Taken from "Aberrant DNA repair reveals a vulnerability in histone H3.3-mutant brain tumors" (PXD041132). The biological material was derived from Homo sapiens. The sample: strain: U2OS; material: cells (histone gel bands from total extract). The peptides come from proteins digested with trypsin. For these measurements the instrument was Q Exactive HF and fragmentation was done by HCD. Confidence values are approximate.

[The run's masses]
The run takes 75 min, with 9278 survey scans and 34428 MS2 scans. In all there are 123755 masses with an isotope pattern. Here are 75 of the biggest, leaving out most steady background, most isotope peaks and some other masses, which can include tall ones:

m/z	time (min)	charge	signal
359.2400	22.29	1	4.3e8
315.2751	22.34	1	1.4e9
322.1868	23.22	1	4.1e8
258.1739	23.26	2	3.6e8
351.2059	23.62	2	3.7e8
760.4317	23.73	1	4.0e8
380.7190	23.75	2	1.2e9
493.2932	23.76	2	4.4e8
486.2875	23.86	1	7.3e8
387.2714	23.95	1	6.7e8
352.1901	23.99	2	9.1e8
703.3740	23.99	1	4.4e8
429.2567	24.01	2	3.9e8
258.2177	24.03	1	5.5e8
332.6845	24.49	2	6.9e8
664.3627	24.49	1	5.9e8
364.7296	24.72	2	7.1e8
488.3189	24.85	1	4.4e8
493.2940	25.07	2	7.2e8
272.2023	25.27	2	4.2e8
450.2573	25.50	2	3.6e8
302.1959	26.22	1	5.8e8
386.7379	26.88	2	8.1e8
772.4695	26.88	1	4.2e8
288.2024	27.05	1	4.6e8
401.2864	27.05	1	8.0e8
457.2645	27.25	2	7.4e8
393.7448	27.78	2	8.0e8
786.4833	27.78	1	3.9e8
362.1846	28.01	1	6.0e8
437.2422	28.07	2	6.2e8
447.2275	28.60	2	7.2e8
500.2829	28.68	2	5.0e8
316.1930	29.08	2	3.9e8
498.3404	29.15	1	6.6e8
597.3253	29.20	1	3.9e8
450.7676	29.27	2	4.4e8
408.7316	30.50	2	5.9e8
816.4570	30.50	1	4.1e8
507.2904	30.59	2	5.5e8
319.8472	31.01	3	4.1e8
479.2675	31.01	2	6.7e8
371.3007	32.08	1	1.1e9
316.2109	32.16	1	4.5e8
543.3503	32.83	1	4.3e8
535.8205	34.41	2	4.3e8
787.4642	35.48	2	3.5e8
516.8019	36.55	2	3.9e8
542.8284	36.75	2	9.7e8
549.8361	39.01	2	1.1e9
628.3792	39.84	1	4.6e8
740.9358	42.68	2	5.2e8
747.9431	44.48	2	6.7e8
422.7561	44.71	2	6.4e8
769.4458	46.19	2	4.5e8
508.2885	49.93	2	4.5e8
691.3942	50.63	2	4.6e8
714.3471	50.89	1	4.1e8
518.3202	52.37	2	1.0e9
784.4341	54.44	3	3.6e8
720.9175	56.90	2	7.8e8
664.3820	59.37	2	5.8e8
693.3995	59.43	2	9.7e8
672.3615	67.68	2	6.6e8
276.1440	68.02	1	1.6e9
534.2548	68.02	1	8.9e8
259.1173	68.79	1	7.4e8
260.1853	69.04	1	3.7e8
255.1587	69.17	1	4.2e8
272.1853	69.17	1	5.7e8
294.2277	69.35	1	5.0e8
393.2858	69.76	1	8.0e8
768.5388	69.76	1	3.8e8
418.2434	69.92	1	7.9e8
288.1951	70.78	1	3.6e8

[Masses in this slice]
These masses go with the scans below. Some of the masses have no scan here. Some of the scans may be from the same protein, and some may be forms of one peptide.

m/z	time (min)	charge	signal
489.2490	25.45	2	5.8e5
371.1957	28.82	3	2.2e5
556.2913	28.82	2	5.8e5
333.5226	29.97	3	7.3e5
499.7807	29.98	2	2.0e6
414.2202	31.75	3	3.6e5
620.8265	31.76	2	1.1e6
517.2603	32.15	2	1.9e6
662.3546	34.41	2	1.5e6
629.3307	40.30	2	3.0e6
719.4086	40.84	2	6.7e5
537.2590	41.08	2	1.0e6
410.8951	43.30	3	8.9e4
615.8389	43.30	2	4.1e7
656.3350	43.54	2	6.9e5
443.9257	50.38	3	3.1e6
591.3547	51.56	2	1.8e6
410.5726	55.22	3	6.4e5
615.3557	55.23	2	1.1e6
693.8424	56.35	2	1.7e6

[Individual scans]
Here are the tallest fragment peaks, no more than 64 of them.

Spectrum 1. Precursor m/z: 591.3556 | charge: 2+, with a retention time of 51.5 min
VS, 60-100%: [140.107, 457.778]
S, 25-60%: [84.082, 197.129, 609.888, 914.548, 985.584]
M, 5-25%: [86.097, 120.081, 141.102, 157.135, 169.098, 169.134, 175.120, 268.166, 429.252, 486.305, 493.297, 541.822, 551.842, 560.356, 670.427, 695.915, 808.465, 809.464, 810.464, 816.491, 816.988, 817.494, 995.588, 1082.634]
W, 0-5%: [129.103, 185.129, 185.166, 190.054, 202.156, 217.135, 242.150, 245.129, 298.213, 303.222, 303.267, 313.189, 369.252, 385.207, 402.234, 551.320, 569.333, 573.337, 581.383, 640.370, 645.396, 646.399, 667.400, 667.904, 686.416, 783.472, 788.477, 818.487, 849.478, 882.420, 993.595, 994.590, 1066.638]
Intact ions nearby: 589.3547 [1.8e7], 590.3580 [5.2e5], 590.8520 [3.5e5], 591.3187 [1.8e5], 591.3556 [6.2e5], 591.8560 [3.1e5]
Call: VPAPFK(+56.03)PITR, probability 0.90
Protein: Large ribosomal subunit protein uL16m (MRPL16, Q9NX20)
Ion assignments: 457.778: y7 2+, 914.548: y7, 985.584: y8, 197.129: b2, 86.097: immonium L/I, 486.305: y4, 175.120: y1, 169.134: a2, 817.494: y6, 169.098: int PA, 541.822: y9 2+, 670.427: y5, 493.297: y8 2+, 141.102: int PA-CO, 268.166: b3, 429.252: int PFK(+56.03), 120.081: immonium F, 1082.634: y9, 217.135: int PF-CO, 245.129: int PF

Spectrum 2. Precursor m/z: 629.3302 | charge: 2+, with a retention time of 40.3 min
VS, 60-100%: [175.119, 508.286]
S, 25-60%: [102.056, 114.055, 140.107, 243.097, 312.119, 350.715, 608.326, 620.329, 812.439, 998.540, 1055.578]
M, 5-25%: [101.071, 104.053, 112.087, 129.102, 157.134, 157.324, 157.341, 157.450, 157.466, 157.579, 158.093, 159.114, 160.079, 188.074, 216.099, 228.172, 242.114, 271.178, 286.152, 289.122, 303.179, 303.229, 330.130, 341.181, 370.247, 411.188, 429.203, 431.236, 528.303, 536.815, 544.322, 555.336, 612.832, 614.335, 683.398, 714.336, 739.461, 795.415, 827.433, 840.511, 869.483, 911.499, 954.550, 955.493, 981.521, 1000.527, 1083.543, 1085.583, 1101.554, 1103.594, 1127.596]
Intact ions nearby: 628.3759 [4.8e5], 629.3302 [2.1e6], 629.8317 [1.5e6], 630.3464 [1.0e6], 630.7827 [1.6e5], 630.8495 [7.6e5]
Call: (+42.01)-AESVERLQQR, probability 0.99
Protein: Ubiquitin-like modifier-activating enzyme 5 (UBA5, Q9GZZ9)
Ion assignments: 175.119: y1, 508.286: y8 2+, 350.715: y5 2+, 812.439: y6-NH3, 620.329: precursor-H2O 2+, 312.119: b3-H2O, 102.056: immonium E, 114.055: b1, 998.540: y8-NH3, 243.097: b2, 1083.543: b9, 330.130: b3, 411.188: b4-H2O, 683.398: y5-NH3, 955.493: b8, 544.322: y4, 911.499: y7-NH3, 714.336: b6, 431.236: y3, 112.087: immonium R-NH3, 101.071: immonium Q, 827.433: b7, 303.179: y2, 286.152: y2-NH3, 158.093: y1-NH3, 429.203: b4

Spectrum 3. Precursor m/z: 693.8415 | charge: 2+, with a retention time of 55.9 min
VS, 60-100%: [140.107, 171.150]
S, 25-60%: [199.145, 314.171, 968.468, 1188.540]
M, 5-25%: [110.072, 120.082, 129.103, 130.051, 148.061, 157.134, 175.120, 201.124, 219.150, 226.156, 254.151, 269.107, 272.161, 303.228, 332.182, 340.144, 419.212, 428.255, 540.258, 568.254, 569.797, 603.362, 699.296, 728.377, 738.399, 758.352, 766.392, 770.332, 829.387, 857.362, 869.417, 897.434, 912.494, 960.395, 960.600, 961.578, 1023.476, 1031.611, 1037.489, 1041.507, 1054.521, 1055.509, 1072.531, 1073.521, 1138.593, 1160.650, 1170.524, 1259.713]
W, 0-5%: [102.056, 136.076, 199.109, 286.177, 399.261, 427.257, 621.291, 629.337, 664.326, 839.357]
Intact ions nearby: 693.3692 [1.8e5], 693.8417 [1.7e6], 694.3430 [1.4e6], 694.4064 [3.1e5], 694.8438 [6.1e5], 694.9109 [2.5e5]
Call: VVDLMAHMASK(+56.03)E, probability 0.90
Protein: Glyceraldehyde-3-phosphate dehydrogenase (GAPDH, P04406)
Ion assignments: 171.150: a2, 314.171: b3, 199.145: b2, 1188.540: y10, 968.468: b9, 332.182: y2, 897.434: b8, 148.061: y1, 766.392: b7, 272.161: int SK(+56.03), 340.144: int MAH, 1073.521: y9, 829.387: y7, 1055.509: b10, 758.352: y6, 110.072: immonium H, 419.212: y3, 130.051: y1-H2O, 1037.489: b10-H2O, 254.151: int SK(+56.03)-H2O, 1170.524: y10-H2O, 738.399: a7, 269.107: int HM, 399.261: a4, 102.056: immonium E, 427.257: b4, 286.177: a3, 621.291: y5, 629.337: b6

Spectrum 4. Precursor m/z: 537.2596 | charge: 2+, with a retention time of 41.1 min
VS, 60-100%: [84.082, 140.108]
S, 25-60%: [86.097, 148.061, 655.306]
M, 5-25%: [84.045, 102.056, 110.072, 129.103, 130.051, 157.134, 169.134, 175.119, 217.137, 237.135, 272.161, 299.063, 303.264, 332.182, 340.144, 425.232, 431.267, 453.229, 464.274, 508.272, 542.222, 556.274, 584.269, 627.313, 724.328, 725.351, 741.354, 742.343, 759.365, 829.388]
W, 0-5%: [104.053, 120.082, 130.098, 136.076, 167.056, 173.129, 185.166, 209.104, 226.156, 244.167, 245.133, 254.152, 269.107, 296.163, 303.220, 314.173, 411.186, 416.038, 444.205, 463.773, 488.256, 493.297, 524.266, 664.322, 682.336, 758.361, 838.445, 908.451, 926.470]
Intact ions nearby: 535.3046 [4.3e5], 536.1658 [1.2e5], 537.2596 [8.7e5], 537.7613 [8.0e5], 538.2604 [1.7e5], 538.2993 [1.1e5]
Relative to scan 3, the neutral mass is about 313.16 Da lighter. Recurring here: that scan's y1, y2, y6 and y7. Shifted by that mass: scan 3's b7 to 453.229 (b4 here), b8 to 584.269 (b5 here), b9 to 655.306 (b6 here), b10 to 742.343 (b7 here).
Call: LMAHMASK(+56.03)E, probability 0.90
Protein: Glyceraldehyde-3-phosphate dehydrogenase (GAPDH, P04406)
Ion assignments: 148.061: y1, 86.097: immonium L/I, 655.306: b6, 584.269: b5, 453.229: b4, 102.056: immonium E, 332.182: y2, 742.343: b7, 217.137: a2, 84.045: immonium E-H2O, 130.051: y1-H2O, 340.144: int MAH, 110.072: immonium H, 724.328: b7-H2O, 425.232: a4, 829.388: y7, 627.313: a6, 556.274: a5, 758.361: y6, 245.133: b2, 908.451: b8-H2O, 104.053: immonium M, 314.173: y2-H2O, 926.470: b8

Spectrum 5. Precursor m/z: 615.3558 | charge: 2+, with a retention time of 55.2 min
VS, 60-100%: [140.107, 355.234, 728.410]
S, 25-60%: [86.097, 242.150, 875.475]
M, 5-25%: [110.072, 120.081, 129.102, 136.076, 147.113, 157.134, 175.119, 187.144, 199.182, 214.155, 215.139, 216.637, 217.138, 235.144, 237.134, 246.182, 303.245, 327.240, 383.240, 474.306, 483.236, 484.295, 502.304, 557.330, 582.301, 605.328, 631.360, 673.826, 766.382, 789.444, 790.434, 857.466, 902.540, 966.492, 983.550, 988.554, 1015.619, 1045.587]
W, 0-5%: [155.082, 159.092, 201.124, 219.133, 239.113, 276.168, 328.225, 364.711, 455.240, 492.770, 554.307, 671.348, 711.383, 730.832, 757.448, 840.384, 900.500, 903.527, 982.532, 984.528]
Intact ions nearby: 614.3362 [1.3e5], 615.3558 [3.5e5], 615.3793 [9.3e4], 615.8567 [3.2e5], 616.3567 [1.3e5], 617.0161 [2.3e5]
Call: K(+56.03)GLFPFTHVK, probability 0.90
Protein: Crk-like protein (CRKL, P46109)
Ion assignments: 355.234: b3, 728.410: y6, 242.150: b2, 875.475: y7, 86.097: immonium L/I, 1045.587: y9, 157.134: a1, 582.301: int PFTHV, 988.554: y8, 214.155: a2, 383.240: y3, 327.240: a3, 110.072: immonium H, 483.236: int PFTH, 120.081: immonium F, 474.306: a4, 484.295: y4, 147.113: y1, 502.304: b4, 246.182: y2, 129.102: y1-H2O, 631.360: y5, 237.134: int HV, 857.466: y7-H2O, 984.528: b8, 492.770: b8 2+, 711.383: y6-NH3, 239.113: int TH, 364.711: y6 2+

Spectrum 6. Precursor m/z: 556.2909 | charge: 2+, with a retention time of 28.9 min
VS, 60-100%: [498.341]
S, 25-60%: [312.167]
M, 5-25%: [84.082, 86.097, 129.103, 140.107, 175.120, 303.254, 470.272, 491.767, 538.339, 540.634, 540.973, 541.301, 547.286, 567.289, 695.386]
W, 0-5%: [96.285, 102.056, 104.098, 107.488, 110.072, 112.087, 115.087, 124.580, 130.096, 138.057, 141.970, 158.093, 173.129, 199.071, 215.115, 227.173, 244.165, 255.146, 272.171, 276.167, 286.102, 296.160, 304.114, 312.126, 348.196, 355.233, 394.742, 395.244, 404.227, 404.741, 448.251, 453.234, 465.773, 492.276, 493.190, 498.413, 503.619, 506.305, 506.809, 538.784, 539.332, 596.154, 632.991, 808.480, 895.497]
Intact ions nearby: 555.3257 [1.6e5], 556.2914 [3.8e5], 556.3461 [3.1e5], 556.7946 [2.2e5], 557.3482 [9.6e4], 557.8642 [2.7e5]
Call: ESSLKYQTR, probability 0.99
Protein: Mitotic checkpoint protein BUB3 (BUB3, O43684)
Ion assignments: 567.289: y4, 695.386: y5, 547.286: precursor-H2O 2+, 175.120: y1, 86.097: immonium L/I, 84.082: immonium K-NH3, 491.767: y8 2+, 348.196: y5 2+, 895.497: y7, 286.102: b3-H2O, 448.251: y7 2+, 158.093: y1-NH3, 404.227: y3, 304.114: b3, 112.087: immonium R-NH3, 276.167: y2, 808.480: y6, 199.071: b2-H2O, 102.056: a1, 404.741: y6 2+

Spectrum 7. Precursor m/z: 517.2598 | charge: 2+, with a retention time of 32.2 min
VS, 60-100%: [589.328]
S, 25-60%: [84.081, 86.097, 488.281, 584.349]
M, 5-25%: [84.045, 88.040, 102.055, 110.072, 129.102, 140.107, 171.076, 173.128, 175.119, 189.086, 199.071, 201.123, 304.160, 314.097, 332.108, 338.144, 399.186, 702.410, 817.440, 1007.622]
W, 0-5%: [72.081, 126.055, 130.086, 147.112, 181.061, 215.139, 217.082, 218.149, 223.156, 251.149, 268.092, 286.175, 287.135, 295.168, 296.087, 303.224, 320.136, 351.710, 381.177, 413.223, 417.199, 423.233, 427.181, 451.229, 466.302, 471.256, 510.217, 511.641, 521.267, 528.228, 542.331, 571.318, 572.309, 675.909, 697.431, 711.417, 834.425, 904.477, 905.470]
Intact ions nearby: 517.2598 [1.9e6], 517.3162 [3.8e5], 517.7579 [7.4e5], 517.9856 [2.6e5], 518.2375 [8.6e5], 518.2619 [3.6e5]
Call: ESDITK(+56.03)ER, probability 0.90
Protein: T-complex protein 1 subunit alpha (TCP1, P17987)
Ion assignments: 589.328: y4, 86.097: immonium L/I, 488.281: y3, 817.440: y6, 702.410: y5, 175.119: y1, 88.040: immonium D, 304.160: y2, 314.097: b3-H2O, 102.055: a1, 199.071: b2-H2O, 332.108: b3, 189.086: a2, 84.045: immonium E-H2O, 904.477: y7, 528.228: b5-H2O, 295.168: y4 2+, 571.318: y4-H2O, 217.082: b2, 427.181: b4-H2O, 287.135: y2-NH3, 215.139: int IT, 471.256: y3-NH3, 351.710: y5 2+, 286.175: int TK(+56.03), 417.199: int SDIT

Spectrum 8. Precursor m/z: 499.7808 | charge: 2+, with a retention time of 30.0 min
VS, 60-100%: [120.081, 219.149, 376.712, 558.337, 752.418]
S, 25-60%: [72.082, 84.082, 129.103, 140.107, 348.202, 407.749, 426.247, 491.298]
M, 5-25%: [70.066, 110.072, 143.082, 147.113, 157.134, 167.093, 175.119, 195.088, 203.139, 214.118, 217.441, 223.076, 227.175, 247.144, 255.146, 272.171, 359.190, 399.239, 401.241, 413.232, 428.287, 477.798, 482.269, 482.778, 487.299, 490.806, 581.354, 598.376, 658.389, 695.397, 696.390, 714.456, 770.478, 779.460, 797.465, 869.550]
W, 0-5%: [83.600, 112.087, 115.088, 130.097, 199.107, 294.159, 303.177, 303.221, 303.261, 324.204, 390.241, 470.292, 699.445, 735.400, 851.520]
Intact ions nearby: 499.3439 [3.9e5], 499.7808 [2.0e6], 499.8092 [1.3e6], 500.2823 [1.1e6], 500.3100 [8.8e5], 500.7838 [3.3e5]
Call: FVGHAK(+56.03)QR, probability 0.90
Protein: CCA tRNA nucleotidyltransferase 1, mitochondrial (TRNT1, Q96Q11)
Ion assignments: 752.418: y6, 219.149: a2, 376.712: y6 2+, 558.337: y4, 120.081: immonium F, 348.202: y5 2+, 426.247: y7 2+, 72.082: immonium V, 110.072: immonium H, 487.299: y3, 195.088: int GH, 175.119: y1, 167.093: int GH-CO, 247.144: b2, 695.397: y5, 696.390: b6, 112.087: immonium R-NH3, 303.177: y2, 294.159: int VGH

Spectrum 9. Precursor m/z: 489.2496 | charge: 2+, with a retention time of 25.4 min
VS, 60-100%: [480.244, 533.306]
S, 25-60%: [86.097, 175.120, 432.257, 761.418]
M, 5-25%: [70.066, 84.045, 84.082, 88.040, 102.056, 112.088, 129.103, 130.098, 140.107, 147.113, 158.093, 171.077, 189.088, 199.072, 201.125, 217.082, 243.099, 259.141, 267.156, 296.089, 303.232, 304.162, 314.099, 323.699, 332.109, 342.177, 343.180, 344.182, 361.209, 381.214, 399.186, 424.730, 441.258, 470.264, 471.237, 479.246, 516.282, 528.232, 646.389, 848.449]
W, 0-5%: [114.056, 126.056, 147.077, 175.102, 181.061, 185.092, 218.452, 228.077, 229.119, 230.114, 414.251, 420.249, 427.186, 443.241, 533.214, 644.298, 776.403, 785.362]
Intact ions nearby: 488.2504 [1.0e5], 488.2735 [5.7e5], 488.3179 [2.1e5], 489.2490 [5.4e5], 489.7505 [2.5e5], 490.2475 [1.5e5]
Compared with scan 7, the neutral mass is about 56.02 Da lighter. Shared peaks include that scan's b2, b3, y1 and y2. Shifted by that mass, divided by the ion's charge: scan 7's y3 to 432.257, y4 to 533.306, y4 2+ to 267.156, y5 to 646.389, y5 2+ to 323.699.
Call: ESDITKER, probability 0.99
Protein: T-complex protein 1 subunit alpha (TCP1, P17987)
Ion assignments: 533.306: y4, 480.244: precursor-H2O 2+, 86.097: immonium L/I, 175.120: y1, 432.257: y3, 761.418: y6, 424.730: y7 2+, 646.389: y5, 102.056: a1, 323.699: y5 2+, 332.109: b3, 304.162: y2, 381.214: y6 2+, 189.088: a2, 314.099: b3-H2O, 88.040: immonium D, 201.125: int DI-CO, 199.072: b2-H2O, 84.082: immonium K-NH3, 848.449: y7, 84.045: immonium E-H2O, 516.282: y4-NH3, 267.156: y4 2+, 217.082: b2, 112.088: immonium R-NH3, 528.232: b5-H2O, 158.093: y1-NH3, 785.362: b7-H2O, 229.119: int DI, 414.251: y3-H2O, 427.186: b4-H2O

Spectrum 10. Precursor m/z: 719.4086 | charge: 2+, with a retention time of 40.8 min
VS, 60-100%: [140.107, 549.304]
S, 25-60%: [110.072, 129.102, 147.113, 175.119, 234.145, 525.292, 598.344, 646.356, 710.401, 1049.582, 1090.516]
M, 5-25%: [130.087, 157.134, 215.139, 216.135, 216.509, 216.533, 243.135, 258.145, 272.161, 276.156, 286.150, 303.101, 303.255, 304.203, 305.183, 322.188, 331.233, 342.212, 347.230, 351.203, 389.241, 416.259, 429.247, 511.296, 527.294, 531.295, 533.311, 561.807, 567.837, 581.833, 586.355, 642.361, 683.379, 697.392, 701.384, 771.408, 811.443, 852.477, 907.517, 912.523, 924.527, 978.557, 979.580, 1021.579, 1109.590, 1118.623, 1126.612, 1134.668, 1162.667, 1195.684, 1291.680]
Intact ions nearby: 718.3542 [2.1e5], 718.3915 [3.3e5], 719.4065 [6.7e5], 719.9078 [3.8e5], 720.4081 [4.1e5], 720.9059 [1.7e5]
Call: LESK(+56.03)IREHLEK, probability 0.90
Protein: Keratin, type I cytoskeletal 18 (KRT18, P05783) (or a close relative)
Ion assignments: 129.102: y1-H2O, 646.356: b10 2+, 147.113: y1, 598.344: y9 2+, 525.292: b8 2+, 110.072: immonium H, 710.401: precursor-H2O 2+, 1049.582: b8, 130.087: y1-NH3, 258.145: y2-H2O, 581.833: b9 2+, 276.156: y2, 215.139: a2, 243.135: b2, 305.183: b5-H2O 2+, 1195.684: y9, 1162.667: b9, 912.523: b7, 389.241: y3, 1134.668: a9, 811.443: y6, 1021.579: a8, 924.527: y7

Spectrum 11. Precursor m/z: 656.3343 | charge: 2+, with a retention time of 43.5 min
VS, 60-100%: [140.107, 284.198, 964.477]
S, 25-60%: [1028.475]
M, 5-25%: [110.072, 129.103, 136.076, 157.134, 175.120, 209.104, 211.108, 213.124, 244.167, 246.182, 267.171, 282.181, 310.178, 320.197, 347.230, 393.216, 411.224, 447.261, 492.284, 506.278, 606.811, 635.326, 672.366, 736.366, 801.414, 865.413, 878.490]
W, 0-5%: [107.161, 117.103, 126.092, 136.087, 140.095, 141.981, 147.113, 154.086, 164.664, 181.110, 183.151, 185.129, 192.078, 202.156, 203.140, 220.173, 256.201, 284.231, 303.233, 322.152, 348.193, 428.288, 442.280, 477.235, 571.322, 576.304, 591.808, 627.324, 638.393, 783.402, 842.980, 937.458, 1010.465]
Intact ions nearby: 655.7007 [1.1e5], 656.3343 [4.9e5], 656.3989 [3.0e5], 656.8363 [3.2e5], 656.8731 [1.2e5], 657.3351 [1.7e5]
Call: VK(+56.03)YETELAM(+15.99)R, probability 0.90
Protein: Keratin, type I cytoskeletal 18 (KRT18, P05783) (or a close relative)
Ion assignments: 964.477: y8-CH4SO, 284.198: b2, 1028.475: y8, 865.413: y7, 801.414: y7-CH4SO, 175.120: y1, 736.366: y6, 267.171: b2-NH3, 672.366: y6-CH4SO, 136.076: immonium Y, 506.278: y4, 635.326: y5, 447.261: b3, 606.811: y9 2+, 571.322: y5-CH4SO, 442.280: y4-CH4SO, 1010.465: y8-H2O, 322.152: y2, 477.235: int K(+56.03)YE, 256.201: a2, 576.304: b4

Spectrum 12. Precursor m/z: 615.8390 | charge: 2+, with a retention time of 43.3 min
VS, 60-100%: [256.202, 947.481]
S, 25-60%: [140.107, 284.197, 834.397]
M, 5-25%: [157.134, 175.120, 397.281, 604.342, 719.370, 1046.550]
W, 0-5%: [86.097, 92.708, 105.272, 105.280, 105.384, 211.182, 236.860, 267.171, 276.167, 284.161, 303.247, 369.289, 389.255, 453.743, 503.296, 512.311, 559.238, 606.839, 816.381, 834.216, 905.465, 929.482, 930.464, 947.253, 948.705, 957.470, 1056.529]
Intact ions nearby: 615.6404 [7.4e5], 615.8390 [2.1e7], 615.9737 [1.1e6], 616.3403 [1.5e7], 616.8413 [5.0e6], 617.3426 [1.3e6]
Call: K(+56.03)VIDDTNITR, probability 0.85
Protein: Keratin, type I cytoskeletal 18 (KRT18, P05783) (or a close relative)
Ion assignments: 256.202: a2, 947.481: y8, 834.397: y7, 284.197: b2, 157.134: a1, 719.370: y6, 604.342: y5, 1046.550: y9, 397.281: b3, 175.120: y1, 86.097: immonium L/I, 276.167: y2, 503.296: y4, 267.171: b2-NH3, 930.464: y8-NH3, 369.289: a3, 512.311: b4, 816.381: y7-H2O, 389.255: y3, 606.839: precursor-H2O 2+

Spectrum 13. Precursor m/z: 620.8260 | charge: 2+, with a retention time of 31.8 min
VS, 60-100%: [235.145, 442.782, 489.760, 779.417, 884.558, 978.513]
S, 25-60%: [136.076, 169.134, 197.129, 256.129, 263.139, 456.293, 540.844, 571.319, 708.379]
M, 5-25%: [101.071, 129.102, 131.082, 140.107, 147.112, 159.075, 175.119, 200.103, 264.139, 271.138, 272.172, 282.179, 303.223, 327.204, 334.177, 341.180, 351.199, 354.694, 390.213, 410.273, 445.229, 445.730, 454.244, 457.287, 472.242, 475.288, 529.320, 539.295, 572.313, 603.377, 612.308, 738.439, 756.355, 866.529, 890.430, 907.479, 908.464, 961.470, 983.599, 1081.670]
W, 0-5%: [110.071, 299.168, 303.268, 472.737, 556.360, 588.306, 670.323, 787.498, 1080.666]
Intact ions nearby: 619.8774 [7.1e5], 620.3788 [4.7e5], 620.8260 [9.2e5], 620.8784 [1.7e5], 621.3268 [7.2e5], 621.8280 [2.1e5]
Call: YVAQAHDK(+56.03)PR, probability 0.90
Protein: Heat shock protein 75 kDa, mitochondrial (TRAP1, Q12931)
Ion assignments: 235.145: a2, 978.513: y8, 489.760: y8 2+, 779.417: y6, 708.379: y5, 136.076: immonium Y, 263.139: b2, 456.293: y3, 571.319: y4, 907.479: y7, 539.295: y9 2+, 272.172: y2, 354.694: y5 2+, 445.730: y7-NH3 2+, 200.103: int AQ, 334.177: b3, 390.213: y6 2+, 175.119: y1, 454.244: y7 2+, 101.071: immonium Q, 612.308: precursor-NH3 2+, 110.071: immonium H

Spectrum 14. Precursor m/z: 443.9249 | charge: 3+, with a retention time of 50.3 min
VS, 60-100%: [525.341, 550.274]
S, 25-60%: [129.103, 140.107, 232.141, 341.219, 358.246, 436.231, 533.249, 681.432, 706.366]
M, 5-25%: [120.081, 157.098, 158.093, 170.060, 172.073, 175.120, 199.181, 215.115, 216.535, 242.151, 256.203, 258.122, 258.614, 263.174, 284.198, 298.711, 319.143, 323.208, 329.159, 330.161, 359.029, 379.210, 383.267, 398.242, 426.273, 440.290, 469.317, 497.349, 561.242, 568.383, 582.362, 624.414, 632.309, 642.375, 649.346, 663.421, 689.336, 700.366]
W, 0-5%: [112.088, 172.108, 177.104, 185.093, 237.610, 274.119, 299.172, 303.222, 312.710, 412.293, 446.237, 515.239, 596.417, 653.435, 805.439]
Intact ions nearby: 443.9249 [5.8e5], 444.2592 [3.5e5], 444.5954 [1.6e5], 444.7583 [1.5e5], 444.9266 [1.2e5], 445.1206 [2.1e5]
Call: GK(+56.03)VK(+56.03)VGVNGFGR, probability 0.45
Protein: Glyceraldehyde-3-phosphate dehydrogenase (GAPDH, P04406), if the peptide is right
Ion assignments: 550.274: y5, 525.341: b4, 129.103: int VG-CO, 436.231: y4, 533.249: y5-NH3, 681.432: b6, 341.219: b3, 706.366: y7, 232.141: y2, 120.081: immonium F, 689.336: y7-NH3, 323.208: b3-H2O, 263.174: b4 2+, 175.120: y1, 379.210: y3, 624.414: b5, 284.198: int K(+56.03)V, 649.346: y6, 215.115: y2-NH3, 242.151: b2, 497.349: a4, 663.421: b6-H2O, 440.290: int VK(+56.03)VG, 158.093: y1-NH3, 157.098: int VG, 383.267: int VK(+56.03)V, 256.203: int K(+56.03)V-CO, 172.073: int NG, 319.143: int NGF, 805.439: y8, 653.435: a6, 312.710: b5 2+, 596.417: a5, 112.088: immonium R-NH3

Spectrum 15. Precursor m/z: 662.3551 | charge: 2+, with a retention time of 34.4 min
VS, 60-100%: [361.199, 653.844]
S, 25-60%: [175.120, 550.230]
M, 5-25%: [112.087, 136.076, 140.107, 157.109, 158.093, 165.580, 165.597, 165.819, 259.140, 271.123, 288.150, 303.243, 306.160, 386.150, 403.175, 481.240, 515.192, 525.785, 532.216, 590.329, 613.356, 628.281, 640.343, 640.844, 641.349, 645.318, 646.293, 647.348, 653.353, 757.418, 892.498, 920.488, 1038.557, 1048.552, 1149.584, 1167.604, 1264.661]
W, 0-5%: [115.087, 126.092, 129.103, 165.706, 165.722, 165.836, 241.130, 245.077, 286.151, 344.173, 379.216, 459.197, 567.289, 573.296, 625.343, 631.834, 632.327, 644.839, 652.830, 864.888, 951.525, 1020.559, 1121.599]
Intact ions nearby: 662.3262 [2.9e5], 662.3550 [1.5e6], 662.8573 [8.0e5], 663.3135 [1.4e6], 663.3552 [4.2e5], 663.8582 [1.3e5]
Call: RESSLK(+56.03)YQTR, probability 0.90
Protein: Mitotic checkpoint protein BUB3 (BUB3, O43684)
Ion assignments: 653.844: precursor-NH3 2+, 175.120: y1, 653.353: precursor-H2O 2+, 757.418: b6, 1038.557: y8, 1167.604: y9, 920.488: b7, 158.093: y1-NH3, 157.109: y1-H2O, 136.076: immonium Y, 259.140: y2-NH3, 1149.584: b9, 1048.552: b8, 112.087: immonium R-NH3, 567.289: y4, 286.151: b2, 573.296: b5, 951.525: y7, 1121.599: a9, 379.216: b6 2+, 1020.559: y8-H2O

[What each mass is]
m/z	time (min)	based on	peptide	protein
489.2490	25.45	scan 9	ESDITKER	TCP1
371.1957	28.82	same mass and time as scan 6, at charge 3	ESSLKYQTR	BUB3
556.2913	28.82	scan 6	ESSLKYQTR	BUB3
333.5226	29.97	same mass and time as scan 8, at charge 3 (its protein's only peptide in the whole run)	FVGHAK(+56.03)QR	TRNT1 (rests on one peptide)
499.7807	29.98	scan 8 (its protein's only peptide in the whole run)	FVGHAK(+56.03)QR	TRNT1 (rests on one peptide)
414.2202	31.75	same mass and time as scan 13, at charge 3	YVAQAHDK(+56.03)PR	TRAP1
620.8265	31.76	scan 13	YVAQAHDK(+56.03)PR	TRAP1
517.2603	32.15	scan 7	ESDITK(+56.03)ER	TCP1
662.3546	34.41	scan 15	RESSLK(+56.03)YQTR	BUB3
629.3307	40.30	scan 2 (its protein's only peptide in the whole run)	(+42.01)-AESVERLQQR	UBA5 (rests on one peptide)
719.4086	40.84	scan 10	LESK(+56.03)IREHLEK	KRT18 (or a close relative)
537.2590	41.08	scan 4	LMAHMASK(+56.03)E	GAPDH
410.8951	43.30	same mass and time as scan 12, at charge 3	K(+56.03)VIDDTNITR	KRT18 (or a close relative)
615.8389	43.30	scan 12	K(+56.03)VIDDTNITR	KRT18 (or a close relative)
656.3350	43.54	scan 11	VK(+56.03)YETELAM(+15.99)R	KRT18 (or a close relative)
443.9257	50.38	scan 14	GK(+56.03)VK(+56.03)VGVNGFGR (only a guess)	GAPDH, if the peptide is right
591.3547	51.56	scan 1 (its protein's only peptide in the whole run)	VPAPFK(+56.03)PITR	MRPL16 (rests on one peptide)
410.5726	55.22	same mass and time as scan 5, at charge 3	K(+56.03)GLFPFTHVK	CRKL
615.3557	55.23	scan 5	K(+56.03)GLFPFTHVK	CRKL
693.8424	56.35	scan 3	VVDLMAHMASK(+56.03)E	GAPDH

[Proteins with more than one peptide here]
- Scans 3 and 4: 2 peptides of Glyceraldehyde-3-phosphate dehydrogenase (GAPDH, P04406). These scans cover residues 324-335 of its 335 residues. Scan 14 may belong here too.
- Scans 6 and 15: 2 peptides of Mitotic checkpoint protein BUB3 (BUB3, O43684). These scans cover residues 174-183 of its 328 residues.
- Scans 10, 11 and 12: 3 peptides of Keratin, type I cytoskeletal 18 (KRT18, P05783). These scans cover residues 108-118, 166-175 and 187-196 of its 430 residues.